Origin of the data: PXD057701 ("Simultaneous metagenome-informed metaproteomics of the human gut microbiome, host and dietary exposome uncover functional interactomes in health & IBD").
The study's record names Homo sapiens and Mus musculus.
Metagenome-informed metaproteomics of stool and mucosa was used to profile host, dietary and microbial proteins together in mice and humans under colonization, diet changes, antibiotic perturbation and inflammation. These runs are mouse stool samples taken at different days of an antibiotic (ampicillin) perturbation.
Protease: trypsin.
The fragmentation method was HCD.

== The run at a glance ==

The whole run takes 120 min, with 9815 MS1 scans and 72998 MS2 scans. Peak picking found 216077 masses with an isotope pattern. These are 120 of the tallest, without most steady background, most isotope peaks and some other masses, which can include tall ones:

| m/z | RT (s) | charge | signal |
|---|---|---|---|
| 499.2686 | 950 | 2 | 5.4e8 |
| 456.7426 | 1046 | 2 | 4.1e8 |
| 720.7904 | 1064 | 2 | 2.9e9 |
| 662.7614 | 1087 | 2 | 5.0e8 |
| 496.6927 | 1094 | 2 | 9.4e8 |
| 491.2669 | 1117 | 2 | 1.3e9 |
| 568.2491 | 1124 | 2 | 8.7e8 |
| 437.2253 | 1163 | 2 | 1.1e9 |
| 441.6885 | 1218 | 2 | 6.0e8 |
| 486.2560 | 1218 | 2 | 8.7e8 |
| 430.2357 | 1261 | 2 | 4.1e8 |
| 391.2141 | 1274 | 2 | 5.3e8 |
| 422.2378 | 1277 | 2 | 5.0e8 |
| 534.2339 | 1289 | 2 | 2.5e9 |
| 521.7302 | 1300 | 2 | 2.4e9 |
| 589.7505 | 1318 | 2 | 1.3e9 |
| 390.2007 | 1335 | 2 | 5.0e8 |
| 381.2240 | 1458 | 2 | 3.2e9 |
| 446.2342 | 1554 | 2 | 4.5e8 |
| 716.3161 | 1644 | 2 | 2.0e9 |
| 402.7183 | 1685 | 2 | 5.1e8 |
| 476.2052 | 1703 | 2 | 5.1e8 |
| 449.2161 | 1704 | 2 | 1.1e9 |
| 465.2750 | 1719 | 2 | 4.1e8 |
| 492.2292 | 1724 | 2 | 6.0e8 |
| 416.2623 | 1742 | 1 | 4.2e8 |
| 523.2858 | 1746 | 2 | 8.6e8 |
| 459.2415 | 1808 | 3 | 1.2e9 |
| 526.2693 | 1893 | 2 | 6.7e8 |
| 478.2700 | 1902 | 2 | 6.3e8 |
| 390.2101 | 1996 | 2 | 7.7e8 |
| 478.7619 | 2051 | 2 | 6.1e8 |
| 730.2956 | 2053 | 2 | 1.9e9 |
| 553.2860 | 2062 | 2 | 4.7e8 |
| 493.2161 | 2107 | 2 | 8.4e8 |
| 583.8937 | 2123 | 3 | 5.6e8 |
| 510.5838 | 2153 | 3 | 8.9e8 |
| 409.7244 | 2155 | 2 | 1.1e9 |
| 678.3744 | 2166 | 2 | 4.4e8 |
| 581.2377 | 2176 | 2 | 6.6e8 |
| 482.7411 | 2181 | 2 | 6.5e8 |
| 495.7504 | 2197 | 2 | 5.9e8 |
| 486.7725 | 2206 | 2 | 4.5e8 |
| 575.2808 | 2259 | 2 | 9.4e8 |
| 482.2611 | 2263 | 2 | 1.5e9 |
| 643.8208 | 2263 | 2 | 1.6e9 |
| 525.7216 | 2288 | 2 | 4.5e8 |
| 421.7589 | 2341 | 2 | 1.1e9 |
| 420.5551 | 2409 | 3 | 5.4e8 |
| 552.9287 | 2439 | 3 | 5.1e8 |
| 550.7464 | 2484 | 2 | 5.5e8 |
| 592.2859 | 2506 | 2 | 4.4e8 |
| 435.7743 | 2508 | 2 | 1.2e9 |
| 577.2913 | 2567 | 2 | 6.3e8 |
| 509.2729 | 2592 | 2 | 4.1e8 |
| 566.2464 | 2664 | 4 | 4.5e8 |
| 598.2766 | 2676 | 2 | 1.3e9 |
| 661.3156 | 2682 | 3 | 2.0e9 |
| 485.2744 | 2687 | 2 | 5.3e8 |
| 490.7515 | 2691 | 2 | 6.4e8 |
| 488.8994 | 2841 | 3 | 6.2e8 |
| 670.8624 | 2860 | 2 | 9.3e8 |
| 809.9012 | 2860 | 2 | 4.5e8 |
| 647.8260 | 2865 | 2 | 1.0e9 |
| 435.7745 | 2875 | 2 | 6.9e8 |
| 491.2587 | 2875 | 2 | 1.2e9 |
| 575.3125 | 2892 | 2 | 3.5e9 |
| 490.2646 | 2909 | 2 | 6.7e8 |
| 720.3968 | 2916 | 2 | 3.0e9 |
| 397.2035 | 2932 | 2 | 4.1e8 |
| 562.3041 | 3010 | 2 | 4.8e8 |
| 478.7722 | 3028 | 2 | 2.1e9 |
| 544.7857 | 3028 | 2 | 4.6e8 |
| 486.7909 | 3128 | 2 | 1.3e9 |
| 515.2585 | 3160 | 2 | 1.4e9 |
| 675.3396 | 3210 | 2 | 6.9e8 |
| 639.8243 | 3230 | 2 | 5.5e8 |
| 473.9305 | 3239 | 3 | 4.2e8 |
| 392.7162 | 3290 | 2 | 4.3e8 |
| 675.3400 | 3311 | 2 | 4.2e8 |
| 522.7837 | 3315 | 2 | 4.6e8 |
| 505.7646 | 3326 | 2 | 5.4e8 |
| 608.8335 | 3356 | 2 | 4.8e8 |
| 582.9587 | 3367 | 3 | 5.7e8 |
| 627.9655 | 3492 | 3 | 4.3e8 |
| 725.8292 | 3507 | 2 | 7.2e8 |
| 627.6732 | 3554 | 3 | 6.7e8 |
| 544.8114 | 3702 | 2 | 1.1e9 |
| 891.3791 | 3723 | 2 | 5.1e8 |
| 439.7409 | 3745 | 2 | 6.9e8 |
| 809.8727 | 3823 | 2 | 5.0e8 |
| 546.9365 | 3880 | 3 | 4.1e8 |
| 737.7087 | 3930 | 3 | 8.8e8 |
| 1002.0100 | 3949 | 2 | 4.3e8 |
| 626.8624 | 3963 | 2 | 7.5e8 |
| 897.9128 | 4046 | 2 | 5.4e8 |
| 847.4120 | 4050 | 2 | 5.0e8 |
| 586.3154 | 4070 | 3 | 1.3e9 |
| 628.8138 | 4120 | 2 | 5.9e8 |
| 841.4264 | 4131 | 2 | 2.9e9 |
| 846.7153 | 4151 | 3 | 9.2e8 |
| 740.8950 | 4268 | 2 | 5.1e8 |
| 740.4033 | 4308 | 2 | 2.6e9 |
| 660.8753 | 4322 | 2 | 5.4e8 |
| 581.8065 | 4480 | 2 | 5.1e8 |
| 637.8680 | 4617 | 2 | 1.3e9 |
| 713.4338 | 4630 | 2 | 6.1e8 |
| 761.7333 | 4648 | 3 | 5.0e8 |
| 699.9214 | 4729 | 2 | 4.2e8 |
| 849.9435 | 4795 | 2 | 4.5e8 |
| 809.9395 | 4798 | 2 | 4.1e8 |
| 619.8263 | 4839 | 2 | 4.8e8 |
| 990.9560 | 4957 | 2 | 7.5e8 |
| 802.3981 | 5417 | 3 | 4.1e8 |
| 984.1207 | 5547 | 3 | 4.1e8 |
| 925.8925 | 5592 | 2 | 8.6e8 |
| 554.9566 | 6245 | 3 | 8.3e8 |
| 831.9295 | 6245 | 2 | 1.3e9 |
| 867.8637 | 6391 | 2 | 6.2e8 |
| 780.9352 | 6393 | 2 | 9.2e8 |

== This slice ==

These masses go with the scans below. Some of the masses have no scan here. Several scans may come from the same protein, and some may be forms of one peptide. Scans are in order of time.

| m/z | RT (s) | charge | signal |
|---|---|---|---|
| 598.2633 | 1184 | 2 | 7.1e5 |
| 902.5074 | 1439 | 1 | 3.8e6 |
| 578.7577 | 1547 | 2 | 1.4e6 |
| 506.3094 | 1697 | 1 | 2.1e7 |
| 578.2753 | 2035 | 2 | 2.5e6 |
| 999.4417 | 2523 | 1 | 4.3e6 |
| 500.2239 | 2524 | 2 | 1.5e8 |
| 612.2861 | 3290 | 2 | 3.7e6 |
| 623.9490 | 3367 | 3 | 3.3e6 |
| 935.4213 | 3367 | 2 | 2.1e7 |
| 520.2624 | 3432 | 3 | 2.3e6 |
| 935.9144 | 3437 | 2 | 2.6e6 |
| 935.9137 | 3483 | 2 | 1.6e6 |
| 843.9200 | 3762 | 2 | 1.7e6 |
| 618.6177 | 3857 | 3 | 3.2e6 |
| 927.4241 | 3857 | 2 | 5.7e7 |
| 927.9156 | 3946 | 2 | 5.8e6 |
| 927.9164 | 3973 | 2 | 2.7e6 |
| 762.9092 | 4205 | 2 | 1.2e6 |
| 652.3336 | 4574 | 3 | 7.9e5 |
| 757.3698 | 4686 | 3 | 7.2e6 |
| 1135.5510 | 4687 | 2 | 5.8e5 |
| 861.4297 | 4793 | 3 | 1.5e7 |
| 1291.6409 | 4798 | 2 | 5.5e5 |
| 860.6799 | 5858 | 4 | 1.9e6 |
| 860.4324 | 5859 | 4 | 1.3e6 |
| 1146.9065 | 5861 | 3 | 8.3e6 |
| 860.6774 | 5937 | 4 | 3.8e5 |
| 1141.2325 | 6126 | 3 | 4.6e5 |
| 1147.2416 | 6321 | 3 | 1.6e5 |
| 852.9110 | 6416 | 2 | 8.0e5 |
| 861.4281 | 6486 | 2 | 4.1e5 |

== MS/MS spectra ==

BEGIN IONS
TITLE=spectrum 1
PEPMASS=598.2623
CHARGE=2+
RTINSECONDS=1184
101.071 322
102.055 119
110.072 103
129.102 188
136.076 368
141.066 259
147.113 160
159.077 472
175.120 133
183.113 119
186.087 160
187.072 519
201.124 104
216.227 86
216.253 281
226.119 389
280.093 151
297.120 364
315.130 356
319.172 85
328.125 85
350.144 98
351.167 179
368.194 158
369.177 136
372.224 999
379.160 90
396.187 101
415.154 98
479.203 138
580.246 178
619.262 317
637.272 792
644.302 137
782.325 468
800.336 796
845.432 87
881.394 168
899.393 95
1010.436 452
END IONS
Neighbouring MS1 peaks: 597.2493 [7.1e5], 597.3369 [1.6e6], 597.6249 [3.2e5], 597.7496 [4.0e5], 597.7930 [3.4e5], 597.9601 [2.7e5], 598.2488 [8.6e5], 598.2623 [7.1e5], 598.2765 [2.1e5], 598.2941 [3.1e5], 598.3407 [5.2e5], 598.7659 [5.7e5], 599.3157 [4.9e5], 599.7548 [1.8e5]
Proposed peptide: none found

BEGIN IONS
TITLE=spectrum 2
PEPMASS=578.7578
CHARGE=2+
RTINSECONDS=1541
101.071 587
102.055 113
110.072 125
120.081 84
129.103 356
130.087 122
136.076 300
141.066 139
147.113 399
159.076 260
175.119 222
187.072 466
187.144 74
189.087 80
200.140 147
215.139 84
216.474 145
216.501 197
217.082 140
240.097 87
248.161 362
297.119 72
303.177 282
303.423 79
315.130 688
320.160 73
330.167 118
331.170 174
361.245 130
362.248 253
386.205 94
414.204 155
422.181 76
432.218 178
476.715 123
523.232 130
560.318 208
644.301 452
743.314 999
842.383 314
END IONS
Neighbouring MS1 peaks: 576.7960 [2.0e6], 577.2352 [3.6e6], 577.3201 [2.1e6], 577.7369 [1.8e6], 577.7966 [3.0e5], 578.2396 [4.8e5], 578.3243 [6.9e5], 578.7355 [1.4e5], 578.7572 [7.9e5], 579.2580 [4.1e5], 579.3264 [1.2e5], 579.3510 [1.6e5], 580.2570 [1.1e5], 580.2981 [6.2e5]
Proposed peptide: GEQVYGTCSGR
Est. probability: 99%
Protein: Alpha-defensin 20 (Defa20, Q45VN2, Mus musculus)
Assignments: 175.12 = y1, 422.18 = y4, 523.23 = y5, 743.31 = y7, 842.38 = y8, 187.07 = b2, 315.13 = b3, 476.72 = y9-18^2, 297.12 = b3-18, 159.08 = a2, 320.16 = VYG internal, 101.07 = Imm-Q, 102.06 = Imm-E, 136.08 = Imm-Y

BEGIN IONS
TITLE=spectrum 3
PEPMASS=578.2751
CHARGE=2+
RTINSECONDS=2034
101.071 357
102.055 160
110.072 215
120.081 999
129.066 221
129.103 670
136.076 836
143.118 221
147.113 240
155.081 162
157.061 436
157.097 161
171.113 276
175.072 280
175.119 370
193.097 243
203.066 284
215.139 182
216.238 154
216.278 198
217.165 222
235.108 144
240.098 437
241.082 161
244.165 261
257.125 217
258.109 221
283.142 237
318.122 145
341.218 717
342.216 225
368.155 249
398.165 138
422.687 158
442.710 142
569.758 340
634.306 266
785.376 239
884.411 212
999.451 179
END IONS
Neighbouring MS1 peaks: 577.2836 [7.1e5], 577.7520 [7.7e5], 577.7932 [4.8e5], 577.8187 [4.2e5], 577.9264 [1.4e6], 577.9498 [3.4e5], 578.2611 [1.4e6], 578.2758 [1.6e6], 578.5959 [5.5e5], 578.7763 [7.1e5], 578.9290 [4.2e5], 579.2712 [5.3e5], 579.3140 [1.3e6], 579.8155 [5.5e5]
Proposed peptide: RDLIC(cam)YC(cam)R
Est. probability: 45%
Competing matches: none of these (confidence 55%)
Protein: Alpha-defensin 20 (Defa20, Q45VN2, Mus musculus), if the peptide is right
Assignments: 175.12 = y1, 884.41 = y6, 442.71 = y6^2, 999.45 = y7, 318.12 = y2-17, 569.76 = parent-17^2, 136.08 = Imm-Y

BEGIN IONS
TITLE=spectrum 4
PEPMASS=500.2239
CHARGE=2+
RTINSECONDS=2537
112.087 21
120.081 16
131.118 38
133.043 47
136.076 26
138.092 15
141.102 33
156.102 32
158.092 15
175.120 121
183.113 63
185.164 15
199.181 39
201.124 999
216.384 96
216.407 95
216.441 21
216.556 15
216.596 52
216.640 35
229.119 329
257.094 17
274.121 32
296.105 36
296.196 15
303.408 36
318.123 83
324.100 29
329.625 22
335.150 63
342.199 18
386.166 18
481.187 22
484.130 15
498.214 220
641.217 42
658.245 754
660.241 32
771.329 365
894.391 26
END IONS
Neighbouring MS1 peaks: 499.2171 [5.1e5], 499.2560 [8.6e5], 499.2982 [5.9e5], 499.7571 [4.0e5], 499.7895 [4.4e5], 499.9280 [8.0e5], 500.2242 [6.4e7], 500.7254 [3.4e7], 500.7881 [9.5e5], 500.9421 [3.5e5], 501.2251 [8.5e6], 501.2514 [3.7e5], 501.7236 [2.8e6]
Proposed peptide: DLIC(cam)YC(cam)R
Est. probability: 99%
Protein: Alpha-defensin 20 (Defa20, Q45VN2, Mus musculus) (or a close relative)
Assignments: 175.12 = y1, 335.15 = y2, 498.21 = y3, 658.25 = y4, 329.63 = y4^2, 771.33 = y5, 386.17 = y5^2, 229.12 = b2, 342.20 = b3, 158.09 = y1-17, 318.12 = y2-17, 481.19 = y3-17, 641.22 = y4-17, 201.12 = a2, 274.12 = IC(cam) internal, 296.11 = C(cam)Y-28 internal, 324.10 = C(cam)Y internal, 484.13 = C(cam)YC(cam) internal, 112.09 = Imm-R-17, 133.04 = Imm-C(cam), 136.08 = Imm-Y

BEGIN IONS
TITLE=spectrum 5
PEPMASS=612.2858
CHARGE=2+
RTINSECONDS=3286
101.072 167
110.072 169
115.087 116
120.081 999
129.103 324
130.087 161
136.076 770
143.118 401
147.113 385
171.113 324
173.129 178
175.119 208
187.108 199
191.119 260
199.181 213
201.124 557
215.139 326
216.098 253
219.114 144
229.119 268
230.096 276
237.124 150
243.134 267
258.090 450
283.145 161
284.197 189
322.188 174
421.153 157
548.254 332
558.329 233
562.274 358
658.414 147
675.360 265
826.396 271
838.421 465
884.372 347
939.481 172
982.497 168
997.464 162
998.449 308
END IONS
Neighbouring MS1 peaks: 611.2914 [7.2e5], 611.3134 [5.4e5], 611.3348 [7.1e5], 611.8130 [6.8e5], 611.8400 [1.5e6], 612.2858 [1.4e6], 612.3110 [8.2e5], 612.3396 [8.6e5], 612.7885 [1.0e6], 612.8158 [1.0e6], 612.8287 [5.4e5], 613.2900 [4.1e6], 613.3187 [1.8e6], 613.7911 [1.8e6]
Proposed peptide: GAPC(cam)YISGWGR
Est. probability: 99%
Protein: Chymotrypsin-like elastase family member 3B (Cela3b, Q9CQ52, Mus musculus)
Assignments: 175.12 = y1, 562.27 = y5, 675.36 = y6, 838.42 = y7, 998.45 = y8, 548.25 = y9^2, 101.07 = a2, 421.15 = PC(cam)Y internal, 136.08 = Imm-Y

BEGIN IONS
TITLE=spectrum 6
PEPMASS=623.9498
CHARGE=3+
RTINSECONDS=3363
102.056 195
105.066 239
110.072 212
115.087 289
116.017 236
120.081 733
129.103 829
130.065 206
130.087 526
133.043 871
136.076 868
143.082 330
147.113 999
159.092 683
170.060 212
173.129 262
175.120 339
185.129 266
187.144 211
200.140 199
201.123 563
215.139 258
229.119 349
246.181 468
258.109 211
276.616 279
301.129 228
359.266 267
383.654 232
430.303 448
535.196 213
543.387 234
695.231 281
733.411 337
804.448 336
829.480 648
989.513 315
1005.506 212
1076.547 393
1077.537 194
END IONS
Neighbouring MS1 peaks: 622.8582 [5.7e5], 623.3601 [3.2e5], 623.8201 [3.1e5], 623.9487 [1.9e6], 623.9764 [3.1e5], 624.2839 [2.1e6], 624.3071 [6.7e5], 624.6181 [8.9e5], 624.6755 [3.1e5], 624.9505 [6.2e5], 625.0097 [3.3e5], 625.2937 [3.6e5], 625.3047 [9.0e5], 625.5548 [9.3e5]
Proposed peptide: WNSM(ox)C(cam)VSC(cam)GNDIALVK
Est. probability: 99%
Protein: Chymotrypsin-like elastase family member 3B (Cela3b, Q9CQ52, Mus musculus)
Assignments: 147.11 = y1, 246.18 = y2, 359.27 = y3, 430.30 = y4, 543.39 = y5, 829.48 = y8, 989.51 = y9, 1076.55 = y10, 301.13 = b2, 535.20 = b4, 695.23 = b5, 129.10 = y1-18, 130.09 = y1-17, 133.04 = Imm-C(cam), 159.09 = Imm-W

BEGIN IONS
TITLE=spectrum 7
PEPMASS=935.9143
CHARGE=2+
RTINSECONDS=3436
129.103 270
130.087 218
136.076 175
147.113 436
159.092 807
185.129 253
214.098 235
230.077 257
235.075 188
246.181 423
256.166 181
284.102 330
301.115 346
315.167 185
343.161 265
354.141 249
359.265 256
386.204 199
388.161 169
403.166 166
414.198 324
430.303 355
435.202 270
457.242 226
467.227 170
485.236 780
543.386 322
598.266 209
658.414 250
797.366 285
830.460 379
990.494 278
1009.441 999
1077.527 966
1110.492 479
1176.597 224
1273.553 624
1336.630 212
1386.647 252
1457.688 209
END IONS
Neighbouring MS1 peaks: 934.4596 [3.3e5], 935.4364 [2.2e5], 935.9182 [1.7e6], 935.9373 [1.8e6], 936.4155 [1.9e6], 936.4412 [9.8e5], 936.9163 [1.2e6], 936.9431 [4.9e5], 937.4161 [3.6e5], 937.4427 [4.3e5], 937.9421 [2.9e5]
Against scan 6, the neutral mass is about 0.99 Da heavier. Recurring here: scan 6's y1, y2, y3, y4 and y5. Moved by the same mass: scan 6's y8 to 830.46, y9 to 990.49, y10 to 1077.53.
Proposed peptide: WNSM(ox)C(cam)VSC(cam)GN(deam)DIALVK
Est. probability: 98%
Protein: Chymotrypsin-like elastase family member 3B (Cela3b, Q9CQ52, Mus musculus)
Assignments: 147.11 = y1, 246.18 = y2, 359.27 = y3, 430.30 = y4, 543.39 = y5, 658.41 = y6, 830.46 = y8, 990.49 = y9, 1077.53 = y10, 1176.60 = y11, 1336.63 = y12, 388.16 = b3, 129.10 = y1-18, 130.09 = y1-17, 284.10 = b2-17, 185.13 = IA internal, 235.08 = SM(ox) internal, 159.09 = Imm-W

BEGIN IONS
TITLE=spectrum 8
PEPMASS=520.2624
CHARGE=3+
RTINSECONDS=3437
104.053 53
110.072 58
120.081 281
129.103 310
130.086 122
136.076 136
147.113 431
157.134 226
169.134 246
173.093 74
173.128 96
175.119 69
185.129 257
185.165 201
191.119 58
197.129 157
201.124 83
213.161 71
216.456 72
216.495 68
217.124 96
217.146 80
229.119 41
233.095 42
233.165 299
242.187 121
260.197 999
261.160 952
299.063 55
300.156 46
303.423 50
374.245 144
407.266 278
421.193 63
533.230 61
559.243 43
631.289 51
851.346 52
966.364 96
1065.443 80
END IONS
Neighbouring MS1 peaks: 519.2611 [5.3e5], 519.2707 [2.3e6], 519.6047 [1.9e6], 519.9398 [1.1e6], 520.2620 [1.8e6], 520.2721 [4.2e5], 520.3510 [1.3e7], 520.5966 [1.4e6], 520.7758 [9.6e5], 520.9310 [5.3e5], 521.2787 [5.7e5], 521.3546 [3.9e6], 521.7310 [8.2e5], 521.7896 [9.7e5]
Proposed peptide: ALLPVVDYEHC(cam)SR
Est. probability: 95%
Protein: Chymotrypsin-like elastase family member 3B (Cela3b, Q9CQ52, Mus musculus)
Assignments: 175.12 = y1, 559.24 = y4, 851.35 = y6, 966.36 = y7, 1065.44 = y8, 533.23 = y8^2, 631.29 = y10^2, 421.19 = y10^3, 185.13 = b2, 157.13 = a2, 110.07 = Imm-H, 136.08 = Imm-Y

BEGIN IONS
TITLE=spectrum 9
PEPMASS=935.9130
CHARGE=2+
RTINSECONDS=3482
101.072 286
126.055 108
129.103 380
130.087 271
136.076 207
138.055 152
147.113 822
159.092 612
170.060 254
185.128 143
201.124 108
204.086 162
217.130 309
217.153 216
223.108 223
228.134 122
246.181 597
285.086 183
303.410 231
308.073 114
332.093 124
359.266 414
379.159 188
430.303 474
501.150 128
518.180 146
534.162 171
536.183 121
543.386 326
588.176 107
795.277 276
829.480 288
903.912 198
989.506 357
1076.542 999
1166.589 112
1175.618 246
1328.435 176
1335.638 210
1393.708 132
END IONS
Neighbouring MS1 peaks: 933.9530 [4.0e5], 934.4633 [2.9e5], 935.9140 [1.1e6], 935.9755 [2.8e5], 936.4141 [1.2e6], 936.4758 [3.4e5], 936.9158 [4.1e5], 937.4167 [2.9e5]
Same precursor as scan 7. A modification may sit on another residue here, which would move the fragments between the two sites. Shared peaks include scan 7's y1, y2, y3, y4 and y5.
Proposed peptide: WN(deam)SM(ox)C(cam)VSC(cam)GNDIALVK
Est. probability: 99%
Protein: Chymotrypsin-like elastase family member 3B (Cela3b, Q9CQ52, Mus musculus)
Assignments: 147.11 = y1, 246.18 = y2, 359.27 = y3, 430.30 = y4, 543.39 = y5, 829.48 = y8, 989.51 = y9, 1076.54 = y10, 1175.62 = y11, 1335.64 = y12, 536.18 = b4, 795.28 = b6, 1328.44 = b11, 129.10 = y1-18, 130.09 = y1-17, 285.09 = b2-17, 903.91 = parent-64^2, 185.13 = IA internal, 308.07 = M(ox)C(cam) internal, 159.09 = Imm-W

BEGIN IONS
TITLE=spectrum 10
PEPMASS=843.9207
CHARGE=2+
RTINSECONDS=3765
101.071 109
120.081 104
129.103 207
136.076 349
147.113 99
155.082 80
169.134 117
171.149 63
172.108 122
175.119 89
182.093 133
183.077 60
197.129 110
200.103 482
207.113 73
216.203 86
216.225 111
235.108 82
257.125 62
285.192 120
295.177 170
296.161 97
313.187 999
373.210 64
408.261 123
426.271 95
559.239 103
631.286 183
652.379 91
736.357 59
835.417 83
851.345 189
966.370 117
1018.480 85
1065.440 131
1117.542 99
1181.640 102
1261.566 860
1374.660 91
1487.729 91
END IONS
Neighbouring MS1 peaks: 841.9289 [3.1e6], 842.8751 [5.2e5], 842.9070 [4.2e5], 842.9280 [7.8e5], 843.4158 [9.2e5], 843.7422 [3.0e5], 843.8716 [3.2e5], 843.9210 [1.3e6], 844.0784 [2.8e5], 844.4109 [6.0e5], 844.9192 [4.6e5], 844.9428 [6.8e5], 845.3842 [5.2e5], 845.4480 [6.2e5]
Against scan 8, this peptide measures about 128.06 Da heavier. Shared peaks include that scan's y1, y4, y6, y7, y8 and y10^2. Shifted by that mass: scan 8's b2 to 313.19 (b3 here).
Proposed peptide: QALLPVVDYEHC(cam)SR
Est. probability: 99%
Protein: Chymotrypsin-like elastase family member 3B (Cela3b, Q9CQ52, Mus musculus)
Assignments: 175.12 = y1, 559.24 = y4, 851.35 = y6, 966.37 = y7, 1065.44 = y8, 1261.57 = y10, 631.29 = y10^2, 1374.66 = y11, 1487.73 = y12, 200.10 = b2, 313.19 = b3, 426.27 = b4, 182.09 = b2-18, 183.08 = b2-17, 295.18 = b3-18, 296.16 = b3-17, 408.26 = b4-18, 101.07 = a1, 172.11 = a2, 285.19 = a3, 169.13 = PV-28 internal, 197.13 = PV internal, 136.08 = Imm-Y

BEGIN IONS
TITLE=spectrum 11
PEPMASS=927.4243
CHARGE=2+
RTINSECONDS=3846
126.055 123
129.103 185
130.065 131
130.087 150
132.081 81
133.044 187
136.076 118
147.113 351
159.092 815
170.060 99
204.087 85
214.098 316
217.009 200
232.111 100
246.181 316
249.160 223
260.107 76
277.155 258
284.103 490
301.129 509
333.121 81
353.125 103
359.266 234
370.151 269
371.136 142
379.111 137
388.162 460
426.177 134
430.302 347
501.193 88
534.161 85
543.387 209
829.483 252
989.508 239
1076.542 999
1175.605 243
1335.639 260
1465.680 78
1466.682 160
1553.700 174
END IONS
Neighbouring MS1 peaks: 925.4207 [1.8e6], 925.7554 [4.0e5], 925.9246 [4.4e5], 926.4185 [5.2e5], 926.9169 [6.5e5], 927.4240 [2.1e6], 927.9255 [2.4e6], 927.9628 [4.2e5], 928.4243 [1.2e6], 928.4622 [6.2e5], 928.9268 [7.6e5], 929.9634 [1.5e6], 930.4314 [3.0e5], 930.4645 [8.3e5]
Compared with scan 6, this peptide measures about 15.99 Da lighter. The peaks in common include that scan's y1, y2, y3, y4, y5, y8, y9 and y10.
Proposed peptide: WNSMC(cam)VSC(cam)GNDIALVK
Est. probability: 99%
Protein: Chymotrypsin-like elastase family member 3B (Cela3b, Q9CQ52, Mus musculus)
Assignments: 147.11 = y1, 246.18 = y2, 359.27 = y3, 430.30 = y4, 543.39 = y5, 829.48 = y8, 989.51 = y9, 1076.54 = y10, 1175.61 = y11, 1335.64 = y12, 1466.68 = y13, 1553.70 = y14, 301.13 = b2, 388.16 = b3, 129.10 = y1-18, 130.09 = y1-17, 284.10 = b2-17, 370.15 = b3-18, 371.14 = b3-17, 501.19 = b4-18, 232.11 = C(cam)V-28 internal, 260.11 = C(cam)V internal, 333.12 = NSM internal, 379.11 = SMC(cam) internal, 133.04 = Imm-C(cam), 159.09 = Imm-W

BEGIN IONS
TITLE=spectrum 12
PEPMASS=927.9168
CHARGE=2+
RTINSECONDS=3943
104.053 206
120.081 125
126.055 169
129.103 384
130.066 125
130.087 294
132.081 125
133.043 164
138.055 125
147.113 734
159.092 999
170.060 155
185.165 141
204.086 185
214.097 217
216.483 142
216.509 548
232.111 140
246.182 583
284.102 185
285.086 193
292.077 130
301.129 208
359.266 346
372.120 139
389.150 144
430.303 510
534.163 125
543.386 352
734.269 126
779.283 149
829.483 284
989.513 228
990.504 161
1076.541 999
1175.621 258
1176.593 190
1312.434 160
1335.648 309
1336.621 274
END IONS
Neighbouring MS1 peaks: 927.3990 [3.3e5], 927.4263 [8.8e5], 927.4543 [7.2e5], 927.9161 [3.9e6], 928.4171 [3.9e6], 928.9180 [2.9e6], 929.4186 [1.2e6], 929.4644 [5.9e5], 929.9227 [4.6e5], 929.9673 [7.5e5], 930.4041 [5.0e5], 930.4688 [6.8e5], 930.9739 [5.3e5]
Compared with scan 11, this peptide measures about 0.98 Da heavier. The peaks in common include that scan's y3, y4, y5, y8, y9, y10, y11 and y12. Shifted by that mass: scan 11's b3 to 389.15.
Proposed peptide: WN(deam)SMC(cam)VSC(cam)GNDIALVK
Est. probability: 60%
Competing matches: none of these (confidence 40%)
Protein: Chymotrypsin-like elastase family member 3B (Cela3b, Q9CQ52, Mus musculus), if the peptide is right
Assignments: 147.11 = y1, 246.18 = y2, 359.27 = y3, 430.30 = y4, 543.39 = y5, 829.48 = y8, 989.51 = y9, 1076.54 = y10, 1175.62 = y11, 1335.65 = y12, 389.15 = b3, 779.28 = b6, 1312.43 = b11, 129.10 = y1-18, 130.09 = y1-17, 284.10 = b2-18, 285.09 = b2-17, 372.12 = b3-17, 292.08 = MC(cam) internal, 104.05 = Imm-M, 133.04 = Imm-C(cam), 159.09 = Imm-W

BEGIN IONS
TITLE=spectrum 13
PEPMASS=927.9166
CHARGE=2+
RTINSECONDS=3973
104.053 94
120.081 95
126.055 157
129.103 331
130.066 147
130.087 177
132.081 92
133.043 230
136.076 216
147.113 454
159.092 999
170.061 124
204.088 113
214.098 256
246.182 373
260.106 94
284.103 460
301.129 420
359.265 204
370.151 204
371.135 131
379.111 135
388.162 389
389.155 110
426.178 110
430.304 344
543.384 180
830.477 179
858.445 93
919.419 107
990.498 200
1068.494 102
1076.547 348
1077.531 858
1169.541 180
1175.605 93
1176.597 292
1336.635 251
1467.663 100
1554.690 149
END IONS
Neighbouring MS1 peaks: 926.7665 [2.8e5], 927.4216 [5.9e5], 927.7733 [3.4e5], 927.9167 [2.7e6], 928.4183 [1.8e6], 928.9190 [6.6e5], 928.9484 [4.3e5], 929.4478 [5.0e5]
Against scan 11, this peptide measures about 0.98 Da heavier. Shared peaks include scan 11's b2, b3, y1, y2, y3, y4 and y5. Moved by the same mass: scan 11's y8 to 830.48, y9 to 990.50, y10 to 1077.53, y11 to 1176.60, y12 to 1336.64.
Proposed peptide: WNSMC(cam)VSC(cam)GN(deam)DIALVK
Est. probability: 95%
Protein: Chymotrypsin-like elastase family member 3B (Cela3b, Q9CQ52, Mus musculus)
Assignments: 147.11 = y1, 246.18 = y2, 359.27 = y3, 430.30 = y4, 543.38 = y5, 830.48 = y8, 990.50 = y9, 1077.53 = y10, 1176.60 = y11, 1336.64 = y12, 1467.66 = y13, 1554.69 = y14, 301.13 = b2, 388.16 = b3, 129.10 = y1-18, 130.09 = y1-17, 284.10 = b2-17, 370.15 = b3-18, 371.14 = b3-17, 260.11 = C(cam)V internal, 379.11 = SMC(cam) internal, 104.05 = Imm-M, 133.04 = Imm-C(cam), 159.09 = Imm-W

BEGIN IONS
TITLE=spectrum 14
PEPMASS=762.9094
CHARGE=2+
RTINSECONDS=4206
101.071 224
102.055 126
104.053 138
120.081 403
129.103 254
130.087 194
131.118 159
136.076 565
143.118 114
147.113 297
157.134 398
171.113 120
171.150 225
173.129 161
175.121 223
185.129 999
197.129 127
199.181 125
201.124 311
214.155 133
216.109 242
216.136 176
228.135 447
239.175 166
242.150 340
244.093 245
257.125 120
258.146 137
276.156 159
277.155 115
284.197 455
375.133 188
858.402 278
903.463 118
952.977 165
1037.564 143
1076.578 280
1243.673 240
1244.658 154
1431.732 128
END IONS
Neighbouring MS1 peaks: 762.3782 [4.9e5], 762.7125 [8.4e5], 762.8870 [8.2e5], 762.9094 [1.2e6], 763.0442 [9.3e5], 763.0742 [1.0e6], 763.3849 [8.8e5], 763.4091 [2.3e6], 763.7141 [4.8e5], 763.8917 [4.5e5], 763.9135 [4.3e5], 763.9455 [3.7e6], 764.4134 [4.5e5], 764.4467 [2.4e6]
Proposed peptide: LQQALLPVVDYEH
Est. probability: 25%
Competing matches: TVFTELQLM(ox)GLEK (confidence 15%); none of these (confidence 60%)
Another sequence also explains some of the peaks.
Protein: Chymotrypsin-like elastase family member 3B (Cela3b, Q9CQ52, Mus musculus), if the peptide is right
Assignments for the first candidate: 858.40 = y7, 242.15 = b2, 214.16 = a2, 101.07 = Imm-Q, 102.06 = Imm-E, 136.08 = Imm-Y

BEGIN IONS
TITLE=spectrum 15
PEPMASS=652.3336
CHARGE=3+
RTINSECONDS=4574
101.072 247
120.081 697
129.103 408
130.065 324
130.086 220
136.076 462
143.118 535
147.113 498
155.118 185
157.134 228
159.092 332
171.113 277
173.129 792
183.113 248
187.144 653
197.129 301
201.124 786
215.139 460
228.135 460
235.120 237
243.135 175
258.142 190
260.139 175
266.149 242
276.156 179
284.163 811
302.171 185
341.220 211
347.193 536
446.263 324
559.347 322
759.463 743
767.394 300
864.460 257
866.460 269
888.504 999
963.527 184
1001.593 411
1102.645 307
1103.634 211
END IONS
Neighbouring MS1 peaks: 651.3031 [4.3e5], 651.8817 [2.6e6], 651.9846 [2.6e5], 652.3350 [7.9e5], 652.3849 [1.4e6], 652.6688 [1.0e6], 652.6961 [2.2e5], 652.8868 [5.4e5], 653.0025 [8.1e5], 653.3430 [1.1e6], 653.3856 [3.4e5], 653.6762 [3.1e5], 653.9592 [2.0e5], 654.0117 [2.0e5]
Proposed peptide: AVPHSWPWQVSLQYEK
Est. probability: 90%
Protein: Chymotrypsin-like elastase family member 3B (Cela3b, Q9CQ52, Mus musculus)
Assignments: 147.11 = y1, 276.16 = y2, 767.39 = y6, 866.46 = y7, 171.11 = b2, 129.10 = y1-18, 130.09 = y1-17, 258.14 = y2-18, 143.12 = a2, 101.07 = Imm-Q, 136.08 = Imm-Y, 159.09 = Imm-W

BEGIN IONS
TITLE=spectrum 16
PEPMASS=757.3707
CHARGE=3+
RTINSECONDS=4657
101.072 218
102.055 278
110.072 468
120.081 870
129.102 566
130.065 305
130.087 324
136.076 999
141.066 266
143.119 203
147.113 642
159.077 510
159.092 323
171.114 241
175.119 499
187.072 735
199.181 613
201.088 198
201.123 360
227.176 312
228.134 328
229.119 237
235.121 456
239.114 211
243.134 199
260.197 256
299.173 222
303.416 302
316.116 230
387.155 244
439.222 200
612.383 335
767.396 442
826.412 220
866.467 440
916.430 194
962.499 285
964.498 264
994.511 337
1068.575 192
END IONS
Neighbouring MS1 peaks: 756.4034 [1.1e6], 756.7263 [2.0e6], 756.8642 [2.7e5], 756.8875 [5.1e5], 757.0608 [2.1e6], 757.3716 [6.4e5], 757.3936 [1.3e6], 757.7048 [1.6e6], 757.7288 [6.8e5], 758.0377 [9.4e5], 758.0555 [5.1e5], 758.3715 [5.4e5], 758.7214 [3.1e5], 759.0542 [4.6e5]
Relative to scan 15, the neutral mass is about 315.11 Da heavier. Recurring here: scan 15's y1, y6 and y7.
Proposed peptide: GEEAVPHSWPWQVSLQYEK
Est. probability: 90%
Protein: Chymotrypsin-like elastase family member 3B (Cela3b, Q9CQ52, Mus musculus)
Assignments: 147.11 = y1, 439.22 = y3, 767.40 = y6, 866.47 = y7, 994.51 = y8, 187.07 = b2, 316.12 = b3, 387.16 = b4, 916.43 = b16^2, 129.10 = y1-18, 130.09 = y1-17, 159.08 = a2, 143.12 = AV-28 internal, 171.11 = AV internal, 201.09 = EA internal, 201.12 = SL internal, 228.13 = QV internal, 235.12 = PH internal, 101.07 = Imm-Q, 102.06 = Imm-E, 110.07 = Imm-H, 136.08 = Imm-Y, 159.09 = Imm-W

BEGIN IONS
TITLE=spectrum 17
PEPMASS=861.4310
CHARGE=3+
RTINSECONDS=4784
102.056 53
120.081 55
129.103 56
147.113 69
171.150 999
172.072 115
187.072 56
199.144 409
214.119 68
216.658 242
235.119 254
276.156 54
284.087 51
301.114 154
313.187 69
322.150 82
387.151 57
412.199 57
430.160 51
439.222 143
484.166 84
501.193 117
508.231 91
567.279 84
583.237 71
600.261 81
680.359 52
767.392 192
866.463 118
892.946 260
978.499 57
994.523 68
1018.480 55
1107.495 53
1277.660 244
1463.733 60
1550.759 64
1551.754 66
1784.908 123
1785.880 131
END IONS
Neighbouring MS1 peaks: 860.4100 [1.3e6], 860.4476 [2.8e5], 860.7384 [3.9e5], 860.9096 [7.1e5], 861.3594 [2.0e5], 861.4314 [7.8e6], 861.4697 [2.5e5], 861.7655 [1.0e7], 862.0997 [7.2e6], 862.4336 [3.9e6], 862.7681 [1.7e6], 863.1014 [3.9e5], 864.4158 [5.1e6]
Compared with scan 16, this peptide measures about 312.18 Da heavier. Shared peaks include scan 16's y1, y3, y6, y7 and y8.
Proposed peptide: VVNGEEAVPHSWPWQVSLQYEK
Est. probability: 99%
Protein: Chymotrypsin-like elastase family member 3B (Cela3b, Q9CQ52, Mus musculus)
Assignments: 147.11 = y1, 276.16 = y2, 439.22 = y3, 567.28 = y4, 680.36 = y5, 767.39 = y6, 866.46 = y7, 994.52 = y8, 1277.66 = y10, 1463.73 = y11, 1550.76 = y12, 892.95 = y14^2, 199.14 = b2, 313.19 = b3, 129.10 = y1-18, 171.15 = a2, 172.07 = NG internal, 187.07 = GE internal, 214.12 = VN internal, 235.12 = PH internal, 301.11 = NGE internal, 322.15 = PHS internal, 387.15 = GEEA internal, 412.20 = PWQ internal, 430.16 = NGEE internal, 508.23 = PHSW internal, 102.06 = Imm-E, 1551.75 = y12 M+1

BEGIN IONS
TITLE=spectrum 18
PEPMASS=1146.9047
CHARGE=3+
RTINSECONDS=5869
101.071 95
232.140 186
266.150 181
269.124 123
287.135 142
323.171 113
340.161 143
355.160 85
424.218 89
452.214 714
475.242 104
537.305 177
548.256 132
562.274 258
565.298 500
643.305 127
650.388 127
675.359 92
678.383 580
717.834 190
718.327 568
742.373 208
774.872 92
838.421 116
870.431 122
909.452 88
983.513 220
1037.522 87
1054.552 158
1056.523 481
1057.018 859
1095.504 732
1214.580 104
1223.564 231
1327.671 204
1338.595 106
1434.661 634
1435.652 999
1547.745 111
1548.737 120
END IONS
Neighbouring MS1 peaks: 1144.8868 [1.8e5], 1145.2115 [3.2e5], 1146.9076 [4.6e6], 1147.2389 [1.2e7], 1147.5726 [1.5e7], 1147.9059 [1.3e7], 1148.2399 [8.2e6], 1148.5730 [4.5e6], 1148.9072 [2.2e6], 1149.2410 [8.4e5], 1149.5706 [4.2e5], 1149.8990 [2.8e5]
Compared with scan 5, the neutral mass is about 2215.14 Da heavier. Recurring here: scan 5's y5, y6, y7 and y9^2.
Proposed peptide: SAQLGDAVQLAC(cam)LPPAGEILPNGAPC(cam)YISGWGR
Est. probability: 99%
Protein: Chymotrypsin-like elastase family member 3B (Cela3b, Q9CQ52, Mus musculus)
Assignments: 232.14 = y2, 475.24 = y4, 562.27 = y5, 675.36 = y6, 838.42 = y7, 1095.50 = y9, 548.26 = y9^2, 1223.56 = y11, 1434.66 = y13, 717.83 = y13^2, 1547.75 = y14, 1056.52 = y20^2, 287.14 = b3, 643.31 = b7, 742.37 = b8, 870.43 = b9, 983.51 = b10, 1054.55 = b11, 1214.58 = b12, 1327.67 = b13, 269.12 = b3-18, 1037.52 = b11-17, 266.15 = PPA internal, 323.17 = PPAG internal, 340.16 = PNGA internal, 355.16 = PAGE internal, 452.21 = PPAGE internal, 565.30 = PPAGEI internal, 101.07 = Imm-Q, 1057.02 = y20^2 M+1, 1435.65 = y13 M+1, 1548.74 = y14 M+1

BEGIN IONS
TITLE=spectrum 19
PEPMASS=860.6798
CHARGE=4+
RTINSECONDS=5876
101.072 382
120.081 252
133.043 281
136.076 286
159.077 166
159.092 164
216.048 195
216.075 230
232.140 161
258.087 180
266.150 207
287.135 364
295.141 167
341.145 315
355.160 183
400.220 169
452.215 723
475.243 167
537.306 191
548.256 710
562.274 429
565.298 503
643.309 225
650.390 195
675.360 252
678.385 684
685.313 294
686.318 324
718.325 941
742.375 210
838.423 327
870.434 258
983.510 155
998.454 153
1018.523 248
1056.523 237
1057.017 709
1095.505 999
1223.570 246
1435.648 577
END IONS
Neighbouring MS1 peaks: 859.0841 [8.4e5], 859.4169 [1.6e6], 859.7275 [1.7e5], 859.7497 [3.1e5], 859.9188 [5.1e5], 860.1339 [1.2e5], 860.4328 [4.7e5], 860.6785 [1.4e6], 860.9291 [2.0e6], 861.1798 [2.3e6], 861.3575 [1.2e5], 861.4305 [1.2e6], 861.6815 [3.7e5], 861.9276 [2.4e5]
Compared with scan 18, the neutral mass is about 1.00 Da heavier. Shared peaks include scan 18's y2, y4, y5, y6, y7, y9, y9^2 and y11. Moved by the same mass, divided by the ion's charge: scan 18's y13 to 1435.65, y13^2 to 718.33, y20^2 to 1057.02.
Proposed peptide: SAQLGDAVQLAC(cam)LPPAGEILPN(deam)GAPC(cam)YISGWGR
Est. probability: 95%
Protein: Chymotrypsin-like elastase family member 3B (Cela3b, Q9CQ52, Mus musculus)
Assignments: 232.14 = y2, 475.24 = y4, 562.27 = y5, 675.36 = y6, 838.42 = y7, 998.45 = y8, 1095.51 = y9, 548.26 = y9^2, 1223.57 = y11, 1435.65 = y13, 718.33 = y13^2, 1057.02 = y20^2, 159.08 = b2, 287.14 = b3, 400.22 = b4, 643.31 = b7, 742.38 = b8, 870.43 = b9, 983.51 = b10, 266.15 = PPA internal, 341.15 = PN(deam)GA internal, 355.16 = PAGE internal, 452.22 = PPAGE internal, 565.30 = PPAGEI internal, 101.07 = Imm-Q, 133.04 = Imm-C(cam), 136.08 = Imm-Y, 159.09 = Imm-W

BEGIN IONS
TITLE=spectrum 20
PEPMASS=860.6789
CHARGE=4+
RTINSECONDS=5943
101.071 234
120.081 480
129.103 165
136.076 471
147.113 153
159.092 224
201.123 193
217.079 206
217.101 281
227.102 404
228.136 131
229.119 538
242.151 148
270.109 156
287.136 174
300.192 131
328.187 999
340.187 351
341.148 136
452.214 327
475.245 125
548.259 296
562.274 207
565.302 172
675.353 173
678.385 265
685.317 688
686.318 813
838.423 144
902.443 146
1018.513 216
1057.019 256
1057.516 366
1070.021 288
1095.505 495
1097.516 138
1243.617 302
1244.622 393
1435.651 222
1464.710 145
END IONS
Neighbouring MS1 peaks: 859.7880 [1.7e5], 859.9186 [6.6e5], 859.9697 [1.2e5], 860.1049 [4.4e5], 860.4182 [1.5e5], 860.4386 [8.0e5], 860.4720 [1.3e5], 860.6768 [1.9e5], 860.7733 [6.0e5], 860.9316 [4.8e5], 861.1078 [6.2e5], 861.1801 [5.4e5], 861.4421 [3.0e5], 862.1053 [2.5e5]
Same precursor as scan 19. Recurring here: scan 19's y4, y5, y6, y7, y9, y9^2, y13 and y20^2.
Proposed peptide: SAQLGDAVQLAC(cam)LPPAGEILPN(deam)GAPC(cam)YISGWGR
Est. probability: 80%
Competing matches: none of these (confidence 20%)
Protein: Chymotrypsin-like elastase family member 3B (Cela3b, Q9CQ52, Mus musculus), if the peptide is right
Assignments: 475.25 = y4, 562.27 = y5, 675.35 = y6, 838.42 = y7, 1095.51 = y9, 548.26 = y9^2, 1435.65 = y13, 1057.02 = y20^2, 287.14 = b3, 270.11 = b3-17, 341.15 = PN(deam)GA internal, 452.21 = PPAGE internal, 565.30 = PPAGEI internal, 101.07 = Imm-Q, 136.08 = Imm-Y, 159.09 = Imm-W, 1057.52 = y20^2 M+1

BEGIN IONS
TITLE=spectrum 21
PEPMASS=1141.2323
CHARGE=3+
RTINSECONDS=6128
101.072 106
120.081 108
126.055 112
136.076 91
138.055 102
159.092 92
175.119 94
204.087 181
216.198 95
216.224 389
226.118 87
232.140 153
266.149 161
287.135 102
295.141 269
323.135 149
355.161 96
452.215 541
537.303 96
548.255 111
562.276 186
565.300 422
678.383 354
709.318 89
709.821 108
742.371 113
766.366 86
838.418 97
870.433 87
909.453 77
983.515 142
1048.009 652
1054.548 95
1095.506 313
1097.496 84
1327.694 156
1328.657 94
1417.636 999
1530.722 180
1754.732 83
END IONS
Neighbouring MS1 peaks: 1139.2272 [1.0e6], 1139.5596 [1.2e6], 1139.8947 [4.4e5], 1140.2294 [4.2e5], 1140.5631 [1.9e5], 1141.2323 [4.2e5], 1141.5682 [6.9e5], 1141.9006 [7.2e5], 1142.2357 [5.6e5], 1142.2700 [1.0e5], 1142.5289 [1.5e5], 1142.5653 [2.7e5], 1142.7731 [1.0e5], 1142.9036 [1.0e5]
Proposed peptide: SAQLGDAVQLAC(cam)LPPAGEILPN(-nh3)GAPC(cam)YISGWGR
Est. probability: 35%
Competing matches: none of these (confidence 65%)
Protein: Chymotrypsin-like elastase family member 3B (Cela3b, Q9CQ52, Mus musculus), if the peptide is right
Assignments: 175.12 = y1, 232.14 = y2, 562.28 = y5, 838.42 = y7, 1095.51 = y9, 548.26 = y9^2, 1417.64 = y13, 709.32 = y13^2, 1530.72 = y14, 1048.01 = y20^2, 287.14 = b3, 742.37 = b8, 870.43 = b9, 983.52 = b10, 1054.55 = b11, 226.12 = PAG internal, 266.15 = PPA internal, 323.14 = PN(-nh3)GA internal, 355.16 = PAGE internal, 452.22 = PPAGE internal, 565.30 = PPAGEI internal, 101.07 = Imm-Q, 136.08 = Imm-Y, 159.09 = Imm-W, 709.82 = y13^2 M+1

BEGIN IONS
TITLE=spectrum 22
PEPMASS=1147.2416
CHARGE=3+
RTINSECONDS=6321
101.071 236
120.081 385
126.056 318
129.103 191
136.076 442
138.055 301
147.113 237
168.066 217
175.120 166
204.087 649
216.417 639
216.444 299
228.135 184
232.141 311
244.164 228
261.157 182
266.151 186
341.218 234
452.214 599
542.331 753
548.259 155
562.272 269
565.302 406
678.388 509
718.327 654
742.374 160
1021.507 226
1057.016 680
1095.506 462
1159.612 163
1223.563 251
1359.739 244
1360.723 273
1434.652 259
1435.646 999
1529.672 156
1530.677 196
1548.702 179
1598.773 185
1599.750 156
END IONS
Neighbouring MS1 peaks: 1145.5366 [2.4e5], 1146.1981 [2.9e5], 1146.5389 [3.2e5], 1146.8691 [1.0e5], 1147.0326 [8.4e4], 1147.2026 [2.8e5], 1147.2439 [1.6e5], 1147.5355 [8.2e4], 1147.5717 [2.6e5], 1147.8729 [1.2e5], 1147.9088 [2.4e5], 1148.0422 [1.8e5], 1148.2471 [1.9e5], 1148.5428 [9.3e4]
The same neutral mass as scan 19, at another charge, but 7 min later. The peaks in common include that scan's y2, y5, y9, y9^2, y11, y13, y13^2 and y20^2.
Proposed peptide: SAQLGDAVQLAC(cam)LPPAGEILPN(deam)GAPC(cam)YISGWGR
Est. probability: 85%
Competing matches: none of these (confidence 15%)
Protein: Chymotrypsin-like elastase family member 3B (Cela3b, Q9CQ52, Mus musculus)
Assignments: 175.12 = y1, 232.14 = y2, 562.27 = y5, 1095.51 = y9, 548.26 = y9^2, 1223.56 = y11, 1435.65 = y13, 718.33 = y13^2, 1057.02 = y20^2, 742.37 = b8, 266.15 = PPA internal, 341.22 = VQL internal, 452.21 = PPAGE internal, 565.30 = PPAGEI internal, 101.07 = Imm-Q, 136.08 = Imm-Y

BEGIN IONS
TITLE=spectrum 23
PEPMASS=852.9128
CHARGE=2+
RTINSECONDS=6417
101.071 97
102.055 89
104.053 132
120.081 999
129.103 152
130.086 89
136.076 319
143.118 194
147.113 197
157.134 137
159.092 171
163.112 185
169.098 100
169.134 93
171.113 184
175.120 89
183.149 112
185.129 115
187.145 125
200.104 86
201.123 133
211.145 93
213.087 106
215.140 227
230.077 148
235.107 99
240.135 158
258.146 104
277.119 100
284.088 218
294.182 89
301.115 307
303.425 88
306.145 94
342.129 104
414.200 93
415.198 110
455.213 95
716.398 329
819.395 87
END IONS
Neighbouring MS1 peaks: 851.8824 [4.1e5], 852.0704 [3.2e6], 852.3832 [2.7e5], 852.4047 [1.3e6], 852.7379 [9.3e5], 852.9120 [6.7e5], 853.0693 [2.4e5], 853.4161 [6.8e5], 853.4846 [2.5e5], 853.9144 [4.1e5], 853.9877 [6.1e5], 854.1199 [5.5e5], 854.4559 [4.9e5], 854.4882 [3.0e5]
Proposed peptide: VSAFIDWIEETIAN(-nh3)N
Est. probability: 20%
Competing matches: VSAFIDWIEETIANN(-nh3) (confidence 20%); none of these (confidence 60%)
Localization is not certain.
Protein: Chymotrypsin-like elastase family member 3B (Cela3b, Q9CQ52, Mus musculus), if the peptide is right
Assignments for the first candidate: 230.08 = y2, 301.12 = y3, 414.20 = y4, 258.15 = b3, 819.40 = b7, 284.09 = y3-17, 169.10 = b2-18, 240.14 = b3-18, 306.15 = SAF internal, 415.20 = IDW internal, 102.06 = Imm-E, 120.08 = Imm-F, 159.09 = Imm-W

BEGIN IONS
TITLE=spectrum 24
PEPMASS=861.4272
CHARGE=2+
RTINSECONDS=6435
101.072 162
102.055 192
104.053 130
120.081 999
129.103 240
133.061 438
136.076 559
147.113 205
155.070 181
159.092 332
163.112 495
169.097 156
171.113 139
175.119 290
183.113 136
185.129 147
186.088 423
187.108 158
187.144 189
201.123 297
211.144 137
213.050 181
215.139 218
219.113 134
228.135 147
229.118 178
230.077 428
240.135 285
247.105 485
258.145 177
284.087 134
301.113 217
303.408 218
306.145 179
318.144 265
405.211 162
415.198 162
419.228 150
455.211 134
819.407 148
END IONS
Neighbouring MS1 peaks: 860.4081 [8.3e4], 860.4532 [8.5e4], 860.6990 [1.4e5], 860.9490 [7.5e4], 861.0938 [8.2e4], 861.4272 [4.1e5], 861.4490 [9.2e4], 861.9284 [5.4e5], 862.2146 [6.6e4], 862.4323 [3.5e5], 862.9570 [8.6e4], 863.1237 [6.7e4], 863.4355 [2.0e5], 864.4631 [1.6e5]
Proposed peptide: VSAFIDWIEETIANN
Est. probability: 99%
Protein: Chymotrypsin-like elastase family member 3B (Cela3b, Q9CQ52, Mus musculus)
Assignments: 133.06 = y1, 247.11 = y2, 318.14 = y3, 187.11 = b2, 258.15 = b3, 405.21 = b4, 819.41 = b7, 230.08 = y2-17, 301.11 = y3-17, 169.10 = b2-18, 240.14 = b3-18, 185.13 = IA internal, 186.09 = AN internal, 187.14 = TI-28 internal, 201.12 = ID-28 internal, 215.14 = TI internal, 219.11 = AF internal, 229.12 = ID internal, 306.15 = SAF internal, 415.20 = IDW internal, 419.23 = SAFI internal, 102.06 = Imm-E, 120.08 = Imm-F, 159.09 = Imm-W

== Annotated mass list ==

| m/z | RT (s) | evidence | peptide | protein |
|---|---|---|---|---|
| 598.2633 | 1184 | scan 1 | not assigned | - |
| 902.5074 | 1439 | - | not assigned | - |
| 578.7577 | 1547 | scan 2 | GEQVYGTCSGR | Defa20 |
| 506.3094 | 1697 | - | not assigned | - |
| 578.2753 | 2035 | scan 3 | RDLIC(cam)YC(cam)R (only a guess) | Defa20, if the peptide is right |
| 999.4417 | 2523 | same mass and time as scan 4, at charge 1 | DLIC(cam)YC(cam)R | Defa20 (or a close relative) |
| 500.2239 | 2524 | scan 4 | DLIC(cam)YC(cam)R | Defa20 (or a close relative) |
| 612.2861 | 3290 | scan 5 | GAPC(cam)YISGWGR | Cela3b |
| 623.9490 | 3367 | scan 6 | WNSM(ox)C(cam)VSC(cam)GNDIALVK | Cela3b |
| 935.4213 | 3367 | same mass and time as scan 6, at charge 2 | WNSM(ox)C(cam)VSC(cam)GNDIALVK | Cela3b |
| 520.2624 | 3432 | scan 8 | ALLPVVDYEHC(cam)SR | Cela3b |
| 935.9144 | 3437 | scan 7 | WNSM(ox)C(cam)VSC(cam)GN(deam)DIALVK | Cela3b |
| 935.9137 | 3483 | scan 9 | WN(deam)SM(ox)C(cam)VSC(cam)GNDIALVK | Cela3b |
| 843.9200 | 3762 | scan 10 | QALLPVVDYEHC(cam)SR | Cela3b |
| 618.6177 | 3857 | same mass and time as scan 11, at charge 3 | WNSMC(cam)VSC(cam)GNDIALVK | Cela3b |
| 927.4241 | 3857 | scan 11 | WNSMC(cam)VSC(cam)GNDIALVK | Cela3b |
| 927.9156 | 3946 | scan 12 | WN(deam)SMC(cam)VSC(cam)GNDIALVK (uncertain) | Cela3b, if the peptide is right |
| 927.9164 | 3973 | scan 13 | WNSMC(cam)VSC(cam)GN(deam)DIALVK | Cela3b |
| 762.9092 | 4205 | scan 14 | LQQALLPVVDYEH (only a guess) | Cela3b, if the peptide is right |
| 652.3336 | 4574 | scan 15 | AVPHSWPWQVSLQYEK | Cela3b |
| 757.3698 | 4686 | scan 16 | GEEAVPHSWPWQVSLQYEK | Cela3b |
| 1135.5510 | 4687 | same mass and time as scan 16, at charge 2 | GEEAVPHSWPWQVSLQYEK | Cela3b |
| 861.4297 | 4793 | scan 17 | VVNGEEAVPHSWPWQVSLQYEK | Cela3b |
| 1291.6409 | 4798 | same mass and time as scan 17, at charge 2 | VVNGEEAVPHSWPWQVSLQYEK | Cela3b |
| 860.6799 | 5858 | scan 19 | SAQLGDAVQLAC(cam)LPPAGEILPN(deam)GAPC(cam)YISGWGR | Cela3b |
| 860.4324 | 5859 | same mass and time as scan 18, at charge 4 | SAQLGDAVQLAC(cam)LPPAGEILPNGAPC(cam)YISGWGR | Cela3b |
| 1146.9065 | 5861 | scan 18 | SAQLGDAVQLAC(cam)LPPAGEILPNGAPC(cam)YISGWGR | Cela3b |
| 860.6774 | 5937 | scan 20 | SAQLGDAVQLAC(cam)LPPAGEILPN(deam)GAPC(cam)YISGWGR (uncertain) | Cela3b, if the peptide is right |
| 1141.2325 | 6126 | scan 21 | SAQLGDAVQLAC(cam)LPPAGEILPN(-nh3)GAPC(cam)YISGWGR (only a guess) | Cela3b, if the peptide is right |
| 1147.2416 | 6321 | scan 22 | SAQLGDAVQLAC(cam)LPPAGEILPN(deam)GAPC(cam)YISGWGR | Cela3b |
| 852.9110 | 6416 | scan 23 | VSAFIDWIEETIAN(-nh3)N (only a guess) | Cela3b, if the peptide is right |
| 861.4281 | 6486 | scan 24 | VSAFIDWIEETIANN | Cela3b |

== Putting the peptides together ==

- Scans 2 and 4: 2 peptides of Alpha-defensin 20 (Defa20, Q45VN2, Mus musculus). These scans cover residues 61-67 and 74-84 of its 95 residues. 1 of the peptides could also come from a close relative. Scan 3 may belong here too.
- Scans 5, 6, 7, 8, 9, 10, 11, 13, 15, 16, 17, 18, 19, 22 and 24: 9 peptides of Chymotrypsin-like elastase family member 3B (Cela3b, Q9CQ52, Mus musculus). These scans cover residues 28-49, 112-127, 131-163, 176-189 and 255-269 of its 269 residues. Scans 12, 14, 20, 21 and 23 may belong here too.